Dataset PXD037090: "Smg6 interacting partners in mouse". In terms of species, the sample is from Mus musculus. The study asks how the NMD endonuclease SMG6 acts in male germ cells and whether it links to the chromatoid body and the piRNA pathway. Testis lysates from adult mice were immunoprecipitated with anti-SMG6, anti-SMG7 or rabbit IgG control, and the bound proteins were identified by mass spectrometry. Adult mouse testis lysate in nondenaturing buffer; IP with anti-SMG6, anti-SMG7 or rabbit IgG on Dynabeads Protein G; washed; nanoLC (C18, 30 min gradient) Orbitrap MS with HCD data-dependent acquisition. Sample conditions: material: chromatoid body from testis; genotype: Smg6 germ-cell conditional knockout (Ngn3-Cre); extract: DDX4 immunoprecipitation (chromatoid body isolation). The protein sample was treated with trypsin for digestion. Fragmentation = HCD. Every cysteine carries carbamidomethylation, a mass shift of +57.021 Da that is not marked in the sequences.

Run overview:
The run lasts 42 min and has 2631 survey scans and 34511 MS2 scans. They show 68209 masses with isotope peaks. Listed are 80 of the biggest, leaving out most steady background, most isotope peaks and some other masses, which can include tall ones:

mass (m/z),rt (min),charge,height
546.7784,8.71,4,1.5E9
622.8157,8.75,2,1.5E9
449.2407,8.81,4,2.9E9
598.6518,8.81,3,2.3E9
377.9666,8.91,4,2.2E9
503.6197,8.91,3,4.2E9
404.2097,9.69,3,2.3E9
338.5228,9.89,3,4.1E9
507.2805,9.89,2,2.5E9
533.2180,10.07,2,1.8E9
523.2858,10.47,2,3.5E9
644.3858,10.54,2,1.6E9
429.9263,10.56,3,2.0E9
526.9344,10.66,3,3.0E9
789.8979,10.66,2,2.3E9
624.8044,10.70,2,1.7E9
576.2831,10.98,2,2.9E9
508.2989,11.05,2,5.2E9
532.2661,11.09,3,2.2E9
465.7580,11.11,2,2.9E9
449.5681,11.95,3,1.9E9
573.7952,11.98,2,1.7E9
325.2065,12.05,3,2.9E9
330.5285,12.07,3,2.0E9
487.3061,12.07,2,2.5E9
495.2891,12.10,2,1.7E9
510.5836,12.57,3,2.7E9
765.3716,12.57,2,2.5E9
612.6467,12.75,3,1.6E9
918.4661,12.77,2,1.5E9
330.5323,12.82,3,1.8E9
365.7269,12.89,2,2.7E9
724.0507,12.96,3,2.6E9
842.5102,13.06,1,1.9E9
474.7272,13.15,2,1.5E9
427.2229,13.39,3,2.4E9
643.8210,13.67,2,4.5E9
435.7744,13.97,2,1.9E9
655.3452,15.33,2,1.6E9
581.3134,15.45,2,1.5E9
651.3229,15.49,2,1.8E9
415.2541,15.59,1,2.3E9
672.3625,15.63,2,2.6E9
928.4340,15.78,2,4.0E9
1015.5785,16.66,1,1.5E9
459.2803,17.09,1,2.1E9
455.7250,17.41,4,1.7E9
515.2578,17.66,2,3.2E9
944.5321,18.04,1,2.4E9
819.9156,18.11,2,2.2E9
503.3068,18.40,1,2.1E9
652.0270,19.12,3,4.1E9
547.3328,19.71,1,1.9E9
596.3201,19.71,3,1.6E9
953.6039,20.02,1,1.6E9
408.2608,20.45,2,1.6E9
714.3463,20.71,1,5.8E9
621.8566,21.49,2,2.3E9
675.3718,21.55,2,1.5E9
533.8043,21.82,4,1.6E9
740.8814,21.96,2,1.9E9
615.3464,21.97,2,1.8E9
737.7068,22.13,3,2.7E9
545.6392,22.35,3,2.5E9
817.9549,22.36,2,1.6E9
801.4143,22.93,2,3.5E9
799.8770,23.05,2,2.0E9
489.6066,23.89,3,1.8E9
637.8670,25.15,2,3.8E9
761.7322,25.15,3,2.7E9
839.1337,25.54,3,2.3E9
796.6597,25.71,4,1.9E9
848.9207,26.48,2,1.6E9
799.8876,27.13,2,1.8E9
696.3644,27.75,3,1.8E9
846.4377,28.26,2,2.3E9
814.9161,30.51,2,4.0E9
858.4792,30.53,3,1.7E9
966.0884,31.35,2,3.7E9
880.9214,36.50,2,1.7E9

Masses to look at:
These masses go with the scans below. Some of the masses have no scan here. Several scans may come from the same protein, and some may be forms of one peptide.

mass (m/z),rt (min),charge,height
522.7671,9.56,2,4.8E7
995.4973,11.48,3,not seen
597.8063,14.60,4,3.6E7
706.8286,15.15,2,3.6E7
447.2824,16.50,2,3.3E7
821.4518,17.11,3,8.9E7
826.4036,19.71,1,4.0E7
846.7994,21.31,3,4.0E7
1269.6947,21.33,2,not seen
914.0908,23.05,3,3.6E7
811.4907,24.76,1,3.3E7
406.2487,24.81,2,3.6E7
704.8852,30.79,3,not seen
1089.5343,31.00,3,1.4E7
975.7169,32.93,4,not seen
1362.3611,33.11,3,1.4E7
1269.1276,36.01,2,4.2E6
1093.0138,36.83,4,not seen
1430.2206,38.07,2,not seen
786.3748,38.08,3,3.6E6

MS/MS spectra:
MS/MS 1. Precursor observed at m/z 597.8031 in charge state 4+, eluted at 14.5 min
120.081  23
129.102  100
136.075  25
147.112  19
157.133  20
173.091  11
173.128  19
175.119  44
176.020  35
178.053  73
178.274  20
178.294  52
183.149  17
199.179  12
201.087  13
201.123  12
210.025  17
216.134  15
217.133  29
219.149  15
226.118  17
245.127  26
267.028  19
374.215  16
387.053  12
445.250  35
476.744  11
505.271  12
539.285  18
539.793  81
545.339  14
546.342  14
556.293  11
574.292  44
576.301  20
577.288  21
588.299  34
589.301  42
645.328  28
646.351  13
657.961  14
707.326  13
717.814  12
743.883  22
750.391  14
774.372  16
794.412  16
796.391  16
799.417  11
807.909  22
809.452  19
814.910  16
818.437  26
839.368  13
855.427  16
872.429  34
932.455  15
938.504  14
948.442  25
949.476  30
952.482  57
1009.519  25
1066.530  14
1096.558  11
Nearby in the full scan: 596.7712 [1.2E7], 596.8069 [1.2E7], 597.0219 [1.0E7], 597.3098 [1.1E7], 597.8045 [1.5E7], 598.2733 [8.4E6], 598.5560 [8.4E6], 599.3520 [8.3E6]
Rank 1: SKLGPYNEELRAQQEAEAAQR (99%)
Protein: Tubulin-folding cofactor B (Tbcb, Q9D1E6)
Interpreted peaks: 136.075 Imm-Y, 175.119 y1, 216.134 b2, 374.215 y3, 445.250 y4, 556.293 y5-H2O, 574.292 y5, 645.328 y6, 646.351 b6, 743.883 b13²⁺, 750.391 y13²⁺, 774.372 y7, 807.909 b14²⁺, 814.910 y14²⁺, 872.429 b15²⁺

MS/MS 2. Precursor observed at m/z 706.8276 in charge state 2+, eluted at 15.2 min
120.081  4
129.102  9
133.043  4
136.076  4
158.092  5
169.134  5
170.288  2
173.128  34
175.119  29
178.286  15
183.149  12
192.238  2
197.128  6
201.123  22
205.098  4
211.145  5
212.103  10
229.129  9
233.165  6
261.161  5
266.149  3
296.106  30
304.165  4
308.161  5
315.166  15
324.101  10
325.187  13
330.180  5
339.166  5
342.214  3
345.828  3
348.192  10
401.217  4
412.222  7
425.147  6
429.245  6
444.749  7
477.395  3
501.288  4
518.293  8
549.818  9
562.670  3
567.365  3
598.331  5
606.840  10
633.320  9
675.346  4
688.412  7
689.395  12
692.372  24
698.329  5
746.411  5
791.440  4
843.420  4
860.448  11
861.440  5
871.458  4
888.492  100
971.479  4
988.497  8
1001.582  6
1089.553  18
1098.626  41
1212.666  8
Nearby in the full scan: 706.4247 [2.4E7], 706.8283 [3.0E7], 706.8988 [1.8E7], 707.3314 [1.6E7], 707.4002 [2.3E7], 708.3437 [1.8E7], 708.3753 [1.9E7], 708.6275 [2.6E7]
Rank 1: CYTQNIDTLER (99%)
Protein: NAD-dependent protein deacetylase sirtuin-2 (Sirt2, Q8VDQ8)
Interpreted peaks: 133.043 a1, 136.076 Imm-Y, 158.092 y1-NH3, 175.119 y1, 296.106 a2, 304.165 y2, 308.161 y5-H2O²⁺, 324.101 b2, 425.147 b3, 518.293 y4, 633.320 y5, 746.411 y6, 843.420 y7-NH3, 860.448 y7, 971.479 y8-NH3, 988.497 y8, 1089.553 y9
Likely interfering peptide: TVNPLPVPEKYR/2 at m/z 706.90, with 201.123 b2, 315.166 b3, 412.222 b4, 692.372 y5, 791.440 y6, 888.492 y7, 1001.582 y8, 1098.626 y9, 1212.666 y10

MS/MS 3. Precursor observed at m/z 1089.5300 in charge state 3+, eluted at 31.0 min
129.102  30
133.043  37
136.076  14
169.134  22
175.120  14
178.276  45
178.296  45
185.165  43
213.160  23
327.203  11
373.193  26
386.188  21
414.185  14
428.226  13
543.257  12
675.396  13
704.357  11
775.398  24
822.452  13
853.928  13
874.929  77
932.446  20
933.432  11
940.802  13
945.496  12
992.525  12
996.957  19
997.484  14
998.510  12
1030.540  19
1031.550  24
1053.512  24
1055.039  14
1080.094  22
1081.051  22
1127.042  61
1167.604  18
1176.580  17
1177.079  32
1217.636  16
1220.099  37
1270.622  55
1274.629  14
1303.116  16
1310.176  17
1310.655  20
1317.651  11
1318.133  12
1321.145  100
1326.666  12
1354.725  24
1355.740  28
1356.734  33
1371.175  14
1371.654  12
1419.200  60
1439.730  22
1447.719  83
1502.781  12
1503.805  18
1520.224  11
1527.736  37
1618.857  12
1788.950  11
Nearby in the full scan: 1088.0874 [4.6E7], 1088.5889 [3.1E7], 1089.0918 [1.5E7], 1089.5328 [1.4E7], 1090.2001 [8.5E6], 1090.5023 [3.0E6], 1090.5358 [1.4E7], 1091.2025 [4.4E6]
Rank 1: VLCGPVTTSVFLEDCRDCVLAVACQQLR (99%)
Protein: Tubulin-specific chaperone C (Tbcc, Q8VCN9)
Interpreted peaks: 133.043 Imm-C(cam), 175.120 y1, 185.165 a2, 213.160 b2, 373.193 b3, 414.185 internal-CGPV, 704.357 y5, 775.398 y6, 874.929 y14²⁺, 932.446 y15²⁺, 945.496 y8, 996.957 y16²⁺, 1053.512 y17²⁺, 1127.042 y18²⁺, 1176.580 y19²⁺, 1177.079 y19²⁺ iso1, 1220.099 y20²⁺, 1270.622 y21²⁺, 1321.145 y22²⁺, 1419.200 y24²⁺, 1447.719 y25²⁺, 1527.736 y26²⁺

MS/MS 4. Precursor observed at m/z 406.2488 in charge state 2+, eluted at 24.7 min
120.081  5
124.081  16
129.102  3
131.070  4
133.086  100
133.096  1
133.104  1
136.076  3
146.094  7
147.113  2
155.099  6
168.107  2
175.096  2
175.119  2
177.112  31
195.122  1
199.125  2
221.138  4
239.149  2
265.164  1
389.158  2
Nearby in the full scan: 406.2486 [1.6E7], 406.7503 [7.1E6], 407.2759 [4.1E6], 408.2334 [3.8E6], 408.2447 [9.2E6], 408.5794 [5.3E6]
Rank 1: KGPTRPR (90%)
Protein: Protein KRBA1 (Krba1, Q6NXZ1) (or a close relative)
Interpreted peaks: 175.119 y1, 265.164 y4²⁺

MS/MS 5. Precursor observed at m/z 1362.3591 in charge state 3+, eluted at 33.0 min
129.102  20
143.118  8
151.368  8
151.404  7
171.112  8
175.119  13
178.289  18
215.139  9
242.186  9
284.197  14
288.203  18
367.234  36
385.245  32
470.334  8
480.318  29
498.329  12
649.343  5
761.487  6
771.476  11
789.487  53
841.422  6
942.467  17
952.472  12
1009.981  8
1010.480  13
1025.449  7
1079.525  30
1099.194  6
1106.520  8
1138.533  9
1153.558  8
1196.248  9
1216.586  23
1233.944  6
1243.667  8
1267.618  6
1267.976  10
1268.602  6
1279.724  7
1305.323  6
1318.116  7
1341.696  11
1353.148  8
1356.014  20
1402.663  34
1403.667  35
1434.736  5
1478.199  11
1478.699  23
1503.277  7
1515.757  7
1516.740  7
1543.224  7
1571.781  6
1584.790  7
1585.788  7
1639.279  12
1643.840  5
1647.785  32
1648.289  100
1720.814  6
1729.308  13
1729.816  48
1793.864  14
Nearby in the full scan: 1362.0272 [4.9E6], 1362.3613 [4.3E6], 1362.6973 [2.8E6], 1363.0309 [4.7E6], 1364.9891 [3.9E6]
Rank 1: GILTLKYPIEHGIVTNW(ox)DDMEKIWHHTFYNELR (40%); GILTLKYPIEHGIVTNWDDM(ox)EKIWHHTFYNELR (25%); GILTLKYPIEH(ox)GIVTNWDDMEKIWHHTFYNELR (15%); GILTLKYP(ox)IEHGIVTNWDDMEKIWHHTFYNELR (5%)
Too few site-determining ions to place the modification firmly.
Protein: Actin, cytoplasmic 2 (Actg1, P63260) (or a close relative)
Interpreted peaks under the best match: 143.118 a2, 171.112 b2, 175.119 y1, 284.197 b3, 288.203 y2, 367.234 b4-H2O, 385.245 b4, 470.334 a5, 480.318 b5-H2O, 498.329 b5, 761.487 a7, 771.476 b7-H2O, 789.487 b7, 841.422 y6, 942.467 y7, 952.472 y14²⁺, 1009.981 y15²⁺, 1010.480 y15²⁺ iso1, 1079.525 y8, 1216.586 y9, 1402.663 y10, 1403.667 y10 iso1, 1515.757 y11, 1643.840 y12

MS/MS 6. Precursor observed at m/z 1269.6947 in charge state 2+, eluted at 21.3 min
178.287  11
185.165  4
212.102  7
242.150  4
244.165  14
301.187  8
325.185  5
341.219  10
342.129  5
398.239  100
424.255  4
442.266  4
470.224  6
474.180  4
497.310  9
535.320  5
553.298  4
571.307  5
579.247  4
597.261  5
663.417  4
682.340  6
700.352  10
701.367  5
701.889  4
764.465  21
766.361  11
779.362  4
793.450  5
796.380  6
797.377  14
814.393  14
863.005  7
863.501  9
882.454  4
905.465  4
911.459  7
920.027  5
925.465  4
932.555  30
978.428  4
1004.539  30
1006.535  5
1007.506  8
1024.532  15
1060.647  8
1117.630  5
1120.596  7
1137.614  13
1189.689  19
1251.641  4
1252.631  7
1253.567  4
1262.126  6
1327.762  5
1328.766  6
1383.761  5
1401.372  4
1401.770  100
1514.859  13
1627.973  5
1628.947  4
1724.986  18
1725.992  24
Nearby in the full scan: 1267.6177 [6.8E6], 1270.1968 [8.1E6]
Rank 1: VLQTEENPLLPDEKPAPGLVPGPK (99%)
Protein: Isoform 7 of Ecto-ADP-ribosyltransferase 3 (Art3, Q8R2G4-8) (or a close relative)
Interpreted peaks: 185.165 a2, 212.102 internal-NP, 242.150 internal-LQ, 244.165 y2, 301.187 y3, 325.185 internal-NPL, 341.219 b3, 342.129 internal-PDE, 398.239 y4, 424.255 b4-H2O, 442.266 b4, 470.224 internal-PDEK, 474.180 internal-TEEN, 497.310 y5, 535.320 internal-PAPGLV, 553.298 b5-H2O, 571.307 b5, 682.340 b6-H2O, 700.352 b6, 764.465 y8, 796.380 b7-H2O, 814.393 b7, 863.005 y17²⁺, 863.501 y17²⁺ iso1, 920.027 y18²⁺, 932.555 y10, 1007.506 b9-NH3, 1024.532 b9, 1060.647 y11, 1120.596 b10-NH3, 1137.614 b10, 1189.689 y12, 1383.761 y14-H2O, 1401.770 y14, 1514.859 y15, 1724.986 y17, 1725.992 y17 iso1

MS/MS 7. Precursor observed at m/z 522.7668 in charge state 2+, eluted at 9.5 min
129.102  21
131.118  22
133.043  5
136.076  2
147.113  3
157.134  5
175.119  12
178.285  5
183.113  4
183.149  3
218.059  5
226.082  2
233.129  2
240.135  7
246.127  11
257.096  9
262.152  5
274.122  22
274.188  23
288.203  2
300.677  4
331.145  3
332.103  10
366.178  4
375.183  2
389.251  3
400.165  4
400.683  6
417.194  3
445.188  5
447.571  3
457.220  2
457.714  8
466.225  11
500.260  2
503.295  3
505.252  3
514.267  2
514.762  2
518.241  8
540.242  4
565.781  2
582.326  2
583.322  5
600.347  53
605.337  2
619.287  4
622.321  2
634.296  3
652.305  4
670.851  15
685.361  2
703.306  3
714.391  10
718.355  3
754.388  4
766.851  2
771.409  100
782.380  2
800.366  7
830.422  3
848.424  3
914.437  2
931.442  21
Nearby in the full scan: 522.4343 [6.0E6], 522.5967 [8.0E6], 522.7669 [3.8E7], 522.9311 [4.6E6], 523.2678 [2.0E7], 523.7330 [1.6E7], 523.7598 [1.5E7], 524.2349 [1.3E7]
Rank 1: LCGNPNTLR (99%)
Protein: Tubulin-specific chaperone C (Tbcc, Q8VCN9)
Interpreted peaks: 133.043 Imm-C(cam), 175.119 y1, 218.059 internal-CG, 246.127 a2, 274.122 b2, 288.203 y2, 300.677 y5²⁺, 331.145 b3, 332.103 internal-CGN, 389.251 y3, 417.194 a4, 445.188 b4, 457.220 y8-H2O²⁺, 457.714 y8-NH3²⁺, 466.225 y8²⁺, 503.295 y4, 583.322 y5-NH3, 600.347 y5, 714.391 y6, 754.388 y7-NH3, 771.409 y7, 931.442 y8

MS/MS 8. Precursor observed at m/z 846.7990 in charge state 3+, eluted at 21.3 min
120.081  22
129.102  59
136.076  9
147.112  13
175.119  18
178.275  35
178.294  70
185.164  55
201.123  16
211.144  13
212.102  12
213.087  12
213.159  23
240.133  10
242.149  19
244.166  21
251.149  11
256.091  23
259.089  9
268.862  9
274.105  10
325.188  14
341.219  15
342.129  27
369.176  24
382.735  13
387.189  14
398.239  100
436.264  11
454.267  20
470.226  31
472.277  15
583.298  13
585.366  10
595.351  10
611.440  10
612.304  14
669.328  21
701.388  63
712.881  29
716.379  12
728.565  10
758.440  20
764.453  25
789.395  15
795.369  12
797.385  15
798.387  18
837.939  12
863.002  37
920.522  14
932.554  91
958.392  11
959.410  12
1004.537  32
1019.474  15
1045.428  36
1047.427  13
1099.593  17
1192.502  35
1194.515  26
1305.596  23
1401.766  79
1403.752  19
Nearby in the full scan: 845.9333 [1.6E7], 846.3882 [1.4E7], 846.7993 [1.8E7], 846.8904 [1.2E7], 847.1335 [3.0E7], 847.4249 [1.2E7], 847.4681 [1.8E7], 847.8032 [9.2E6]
The same neutral mass as scan 6, at another charge and at about the same time. Shared peaks include scan 6's b3, y2, y4, y8, y10, y14 and y17²⁺.
Rank 1: VLQTEENPLLPDEKPAPGLVPGPK (90%)
Protein: Isoform 7 of Ecto-ADP-ribosyltransferase 3 (Art3, Q8R2G4-8) (or a close relative)
Interpreted peaks: 129.102 y1-H2O, 147.112 y1, 185.164 a2, 213.159 b2, 244.166 y2, 325.188 internal-NPL, 341.219 b3, 342.129 internal-PDE, 382.735 y8²⁺, 398.239 y4, 470.226 internal-PDEK, 595.351 y12²⁺, 701.388 y14²⁺, 764.453 y8, 863.002 y17²⁺, 932.554 y10, 1099.593 y21²⁺, 1401.766 y14

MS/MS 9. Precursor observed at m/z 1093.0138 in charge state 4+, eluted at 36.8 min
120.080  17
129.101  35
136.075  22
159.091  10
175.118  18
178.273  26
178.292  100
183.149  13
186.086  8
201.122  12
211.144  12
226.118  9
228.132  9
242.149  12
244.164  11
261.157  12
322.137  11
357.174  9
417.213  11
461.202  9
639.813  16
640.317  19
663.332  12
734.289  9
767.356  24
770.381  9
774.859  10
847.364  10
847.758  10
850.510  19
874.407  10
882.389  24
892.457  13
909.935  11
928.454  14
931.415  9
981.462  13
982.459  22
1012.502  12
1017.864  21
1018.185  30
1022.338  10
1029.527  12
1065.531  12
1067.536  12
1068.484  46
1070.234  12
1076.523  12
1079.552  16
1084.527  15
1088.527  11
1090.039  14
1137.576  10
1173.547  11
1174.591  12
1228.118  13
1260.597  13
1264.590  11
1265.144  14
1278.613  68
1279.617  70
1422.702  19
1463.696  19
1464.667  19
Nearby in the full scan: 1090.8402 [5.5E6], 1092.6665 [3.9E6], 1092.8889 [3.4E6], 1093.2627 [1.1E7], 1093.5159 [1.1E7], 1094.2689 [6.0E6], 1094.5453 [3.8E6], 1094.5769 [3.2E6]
Rank 1: GYTLVEYETYKEAQAAMEGLNGQDLMGQPISVDWCFVR (60%); another sequence or form (40%)
Protein: RNA-binding protein 8A (Rbm8a, Q9CWZ3), if the peptide is right
Interpreted peaks: 120.080 Imm-F, 136.075 Imm-Y, 159.091 Imm-W, 175.118 y1, 322.137 b3, 357.174 internal-QDL, 417.213 b4-H2O, 639.813 y10²⁺, 640.317 y10²⁺ iso1, 663.332 b6, 767.356 y5, 882.389 y6, 981.462 y7, 1068.484 y8, 1260.597 y10-H2O, 1278.613 y10, 1279.617 y10 iso1, 1463.696 y12

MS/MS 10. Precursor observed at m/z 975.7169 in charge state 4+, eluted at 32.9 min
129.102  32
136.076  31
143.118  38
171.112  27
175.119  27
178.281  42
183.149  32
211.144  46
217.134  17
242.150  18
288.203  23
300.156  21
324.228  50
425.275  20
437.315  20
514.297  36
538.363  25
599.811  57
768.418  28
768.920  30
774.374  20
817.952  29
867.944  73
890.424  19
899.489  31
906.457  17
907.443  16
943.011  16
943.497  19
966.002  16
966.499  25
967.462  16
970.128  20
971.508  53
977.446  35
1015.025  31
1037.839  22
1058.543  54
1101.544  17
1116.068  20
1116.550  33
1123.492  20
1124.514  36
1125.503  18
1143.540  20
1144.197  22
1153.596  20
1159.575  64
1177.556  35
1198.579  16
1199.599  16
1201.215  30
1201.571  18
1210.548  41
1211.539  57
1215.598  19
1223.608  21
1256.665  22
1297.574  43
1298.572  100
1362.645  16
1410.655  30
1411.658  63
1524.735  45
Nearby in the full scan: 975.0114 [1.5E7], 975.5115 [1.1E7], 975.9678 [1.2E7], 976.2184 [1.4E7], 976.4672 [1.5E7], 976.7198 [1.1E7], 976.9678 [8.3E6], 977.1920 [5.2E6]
Rank 1: GLEATDDSPKYNYQSDSSGSYVFECTVATVLALRR (90%)
Protein: Alanine--tRNA ligase, cytoplasmic (Aars1, Q8BGQ7)
Interpreted peaks: 136.076 Imm-Y, 143.118 a2, 171.112 b2, 175.119 y1, 300.156 b3, 768.418 y13²⁺, 768.920 y13²⁺ iso1, 817.952 y14²⁺, 899.489 y15²⁺, 943.011 y16²⁺, 971.508 y17²⁺, 1015.025 y18²⁺, 1037.839 y27³⁺, 1058.543 y19²⁺, 1116.068 y20²⁺, 1143.540 y30³⁺, 1159.575 y21²⁺, 1177.556 b11, 1223.608 y22²⁺
Likely interfering peptide: LTPLLLSSFSDEMPEIR/2 at m/z 974.51, with 288.203 y2, 425.275 b4, 514.297 y4, 538.363 b5, 1210.548 y10, 1297.574 y11, 1410.655 y12

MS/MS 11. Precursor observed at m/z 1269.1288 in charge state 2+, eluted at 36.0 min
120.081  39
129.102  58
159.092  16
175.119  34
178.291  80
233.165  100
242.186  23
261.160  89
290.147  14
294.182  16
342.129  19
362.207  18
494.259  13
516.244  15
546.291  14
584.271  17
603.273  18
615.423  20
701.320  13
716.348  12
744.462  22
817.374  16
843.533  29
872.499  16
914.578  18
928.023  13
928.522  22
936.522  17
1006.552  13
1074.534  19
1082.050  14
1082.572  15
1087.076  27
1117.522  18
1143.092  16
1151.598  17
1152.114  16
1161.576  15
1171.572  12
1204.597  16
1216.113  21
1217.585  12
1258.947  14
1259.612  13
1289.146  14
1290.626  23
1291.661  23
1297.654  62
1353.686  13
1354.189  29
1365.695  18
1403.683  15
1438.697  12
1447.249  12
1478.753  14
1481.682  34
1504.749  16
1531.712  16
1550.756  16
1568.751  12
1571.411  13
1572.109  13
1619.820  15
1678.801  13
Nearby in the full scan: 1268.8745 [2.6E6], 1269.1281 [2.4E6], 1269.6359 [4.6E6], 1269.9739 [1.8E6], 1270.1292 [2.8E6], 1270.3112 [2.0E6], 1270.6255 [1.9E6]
Rank 1: SQGKGAGDEDLIMLDIYAIEELR selected as M+1 (40%); FLETPNSRNFEEHVPRNSAHR (15%); another sequence or form (45%)
The evidence is split between these peptides.
Protein: Alanine--tRNA ligase, cytoplasmic (Aars1, Q8BGQ7), if the peptide is right
Interpreted peaks under the best match: 175.119 y1, 546.291 y4, 701.320 b8, 1006.552 y8, 1171.572 b12, 1216.113 y22-H2O²⁺, 1259.612 precursor-H2O²⁺, 1365.695 y11

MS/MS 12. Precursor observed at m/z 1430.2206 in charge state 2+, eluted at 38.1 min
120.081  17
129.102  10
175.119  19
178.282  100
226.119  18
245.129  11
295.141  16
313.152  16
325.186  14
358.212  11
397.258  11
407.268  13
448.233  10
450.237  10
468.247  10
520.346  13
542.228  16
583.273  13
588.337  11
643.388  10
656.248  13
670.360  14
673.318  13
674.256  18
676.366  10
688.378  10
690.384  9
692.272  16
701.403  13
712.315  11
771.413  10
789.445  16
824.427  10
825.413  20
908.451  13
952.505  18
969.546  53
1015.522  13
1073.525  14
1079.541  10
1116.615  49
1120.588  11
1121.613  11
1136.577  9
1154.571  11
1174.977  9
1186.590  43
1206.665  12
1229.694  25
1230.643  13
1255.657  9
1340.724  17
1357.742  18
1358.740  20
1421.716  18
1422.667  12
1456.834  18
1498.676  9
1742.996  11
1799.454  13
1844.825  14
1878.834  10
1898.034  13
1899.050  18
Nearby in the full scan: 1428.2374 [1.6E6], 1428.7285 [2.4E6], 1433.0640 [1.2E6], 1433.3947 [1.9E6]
Rank 1: (ac)-MEVTGISAPTVMVFISSSLNSFRSEK (60%); another sequence or form (40%)
Protein: Tubulin-folding cofactor B (Tbcb, Q9D1E6), if the peptide is right
Interpreted peaks: 120.081 Imm-F, 129.102 y1-H2O, 542.228 b5-H2O, 673.318 b6, 1136.577 y10-H2O, 1154.571 y10, 1421.716 precursor-NH3²⁺

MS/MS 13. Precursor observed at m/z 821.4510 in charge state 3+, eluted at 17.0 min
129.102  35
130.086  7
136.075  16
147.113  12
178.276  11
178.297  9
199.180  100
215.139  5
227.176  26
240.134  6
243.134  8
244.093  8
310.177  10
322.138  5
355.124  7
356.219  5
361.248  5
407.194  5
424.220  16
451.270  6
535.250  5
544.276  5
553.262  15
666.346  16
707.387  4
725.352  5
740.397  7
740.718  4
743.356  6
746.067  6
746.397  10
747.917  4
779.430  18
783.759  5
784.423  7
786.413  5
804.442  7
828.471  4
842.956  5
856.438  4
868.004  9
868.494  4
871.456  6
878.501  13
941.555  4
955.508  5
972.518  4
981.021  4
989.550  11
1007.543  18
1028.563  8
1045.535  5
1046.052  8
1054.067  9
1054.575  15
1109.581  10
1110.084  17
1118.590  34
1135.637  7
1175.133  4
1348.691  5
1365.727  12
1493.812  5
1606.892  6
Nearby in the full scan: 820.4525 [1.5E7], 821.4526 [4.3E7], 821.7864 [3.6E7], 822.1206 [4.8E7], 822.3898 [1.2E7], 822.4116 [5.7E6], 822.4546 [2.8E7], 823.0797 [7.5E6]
Rank 1: none found

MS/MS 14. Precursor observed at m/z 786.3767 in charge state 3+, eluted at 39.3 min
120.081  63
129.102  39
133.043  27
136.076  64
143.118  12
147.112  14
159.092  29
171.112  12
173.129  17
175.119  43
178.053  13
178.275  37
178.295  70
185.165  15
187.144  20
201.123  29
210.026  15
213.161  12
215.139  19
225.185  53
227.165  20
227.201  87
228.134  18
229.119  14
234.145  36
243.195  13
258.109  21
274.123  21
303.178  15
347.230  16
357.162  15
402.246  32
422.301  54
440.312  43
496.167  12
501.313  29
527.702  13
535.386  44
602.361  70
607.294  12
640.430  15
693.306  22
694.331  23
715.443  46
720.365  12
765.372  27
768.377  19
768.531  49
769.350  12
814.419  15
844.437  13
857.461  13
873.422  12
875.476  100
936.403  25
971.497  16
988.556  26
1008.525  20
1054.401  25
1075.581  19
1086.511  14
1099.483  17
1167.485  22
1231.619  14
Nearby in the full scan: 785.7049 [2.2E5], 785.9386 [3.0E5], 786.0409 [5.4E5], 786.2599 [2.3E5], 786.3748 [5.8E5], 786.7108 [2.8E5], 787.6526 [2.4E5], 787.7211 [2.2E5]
Rank 1: unknown
Several fragments fit a peptide of similar m/z: MGFCSVQEDINSLCLTVVQR/3 at m/z 786.04, with 175.119 y1, 303.178 y2, 402.246 y3, 496.167 b4, 501.313 y4, 602.361 y5, 715.443 y6, 875.476 y7, 988.556 y8, 1054.401 b9, 1167.485 b10

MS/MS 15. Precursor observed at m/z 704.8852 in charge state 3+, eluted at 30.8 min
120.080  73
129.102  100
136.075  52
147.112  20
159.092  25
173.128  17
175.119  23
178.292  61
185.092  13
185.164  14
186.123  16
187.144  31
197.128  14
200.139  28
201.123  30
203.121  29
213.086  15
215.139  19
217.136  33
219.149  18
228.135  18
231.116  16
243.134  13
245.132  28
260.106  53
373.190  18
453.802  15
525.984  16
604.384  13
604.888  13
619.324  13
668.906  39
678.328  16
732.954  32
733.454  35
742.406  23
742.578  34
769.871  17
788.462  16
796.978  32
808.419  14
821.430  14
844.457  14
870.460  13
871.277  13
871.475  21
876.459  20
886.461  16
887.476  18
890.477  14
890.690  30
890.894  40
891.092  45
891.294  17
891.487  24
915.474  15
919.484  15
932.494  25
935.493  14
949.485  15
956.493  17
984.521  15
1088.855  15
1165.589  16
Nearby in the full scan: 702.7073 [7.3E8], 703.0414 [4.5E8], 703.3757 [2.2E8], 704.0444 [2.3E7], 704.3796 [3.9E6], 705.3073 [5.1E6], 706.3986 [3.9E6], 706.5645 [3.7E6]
Rank 1: unknown

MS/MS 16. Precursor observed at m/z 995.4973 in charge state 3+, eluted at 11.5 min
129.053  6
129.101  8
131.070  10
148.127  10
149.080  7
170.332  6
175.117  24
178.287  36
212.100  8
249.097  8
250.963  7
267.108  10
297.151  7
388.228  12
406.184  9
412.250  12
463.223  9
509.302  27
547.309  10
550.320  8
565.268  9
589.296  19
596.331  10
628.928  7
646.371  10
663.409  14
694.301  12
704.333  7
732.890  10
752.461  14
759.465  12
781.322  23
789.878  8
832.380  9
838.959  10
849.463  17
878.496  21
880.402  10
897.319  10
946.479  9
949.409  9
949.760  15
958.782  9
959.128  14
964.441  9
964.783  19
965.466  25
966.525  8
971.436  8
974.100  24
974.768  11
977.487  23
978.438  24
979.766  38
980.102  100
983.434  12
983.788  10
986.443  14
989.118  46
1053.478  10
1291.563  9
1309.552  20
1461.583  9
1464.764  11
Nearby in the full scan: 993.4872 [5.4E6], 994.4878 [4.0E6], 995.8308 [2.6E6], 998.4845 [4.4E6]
Rank 1: EHANIDAQSGSQAPNPSTTISPGKSPPPAK (60%); another sequence or form (40%)
Protein: NAD-dependent protein deacetylase sirtuin-2 (Sirt2, Q8VDQ8), if the peptide is right
Interpreted peaks: 129.101 y1-H2O, 249.097 b2-H2O, 267.108 b2, 412.250 y4, 509.302 y5, 565.268 b5, 596.331 y6, 732.890 y15²⁺, 878.496 y9, 949.409 b9-NH3, 1291.563 b13-H2O, 1309.552 b13, 1464.764 y15

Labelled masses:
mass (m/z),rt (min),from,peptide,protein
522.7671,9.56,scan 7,LCGNPNTLR,Tbcc
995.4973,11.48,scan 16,EHANIDAQSGSQAPNPSTTISPGKSPPPAK (uncertain),"Sirt2, if the peptide is right"
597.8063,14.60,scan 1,SKLGPYNEELRAQQEAEAAQR,Tbcb
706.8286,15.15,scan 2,CYTQNIDTLER,Sirt2
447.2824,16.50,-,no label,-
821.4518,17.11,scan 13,no label,-
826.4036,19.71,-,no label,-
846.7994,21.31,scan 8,VLQTEENPLLPDEKPAPGLVPGPK,Art3 (or a close relative)
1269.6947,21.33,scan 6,VLQTEENPLLPDEKPAPGLVPGPK,Art3 (or a close relative)
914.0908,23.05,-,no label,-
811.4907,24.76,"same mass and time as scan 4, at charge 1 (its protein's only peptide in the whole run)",KGPTRPR,Krba1 (or a close relative) (rests on one peptide)
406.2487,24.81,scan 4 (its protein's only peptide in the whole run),KGPTRPR,Krba1 (or a close relative) (rests on one peptide)
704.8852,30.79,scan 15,no label,-
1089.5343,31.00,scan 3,VLCGPVTTSVFLEDCRDCVLAVACQQLR,Tbcc
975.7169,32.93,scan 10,GLEATDDSPKYNYQSDSSGSYVFECTVATVLALRR,Aars1
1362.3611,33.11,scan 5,GILTLKYPIEHGIVTNW(ox)DDMEKIWHHTFYNELR (site uncertain),Actg1 (or a close relative)
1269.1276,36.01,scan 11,SQGKGAGDEDLIMLDIYAIEELR selected as M+1 (only a guess),"Aars1, if the peptide is right"
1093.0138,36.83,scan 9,GYTLVEYETYKEAQAAMEGLNGQDLMGQPISVDWCFVR (uncertain),"Rbm8a, if the peptide is right"
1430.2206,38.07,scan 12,(ac)-MEVTGISAPTVMVFISSSLNSFRSEK (uncertain),"Tbcb, if the peptide is right"
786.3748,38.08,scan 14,no label,-

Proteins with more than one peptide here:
- Scans 3 and 7: 2 peptides of Tubulin-specific chaperone C (Tbcc, Q8VCN9). These scans cover residues 213-221 and 230-257 of its 341 residues.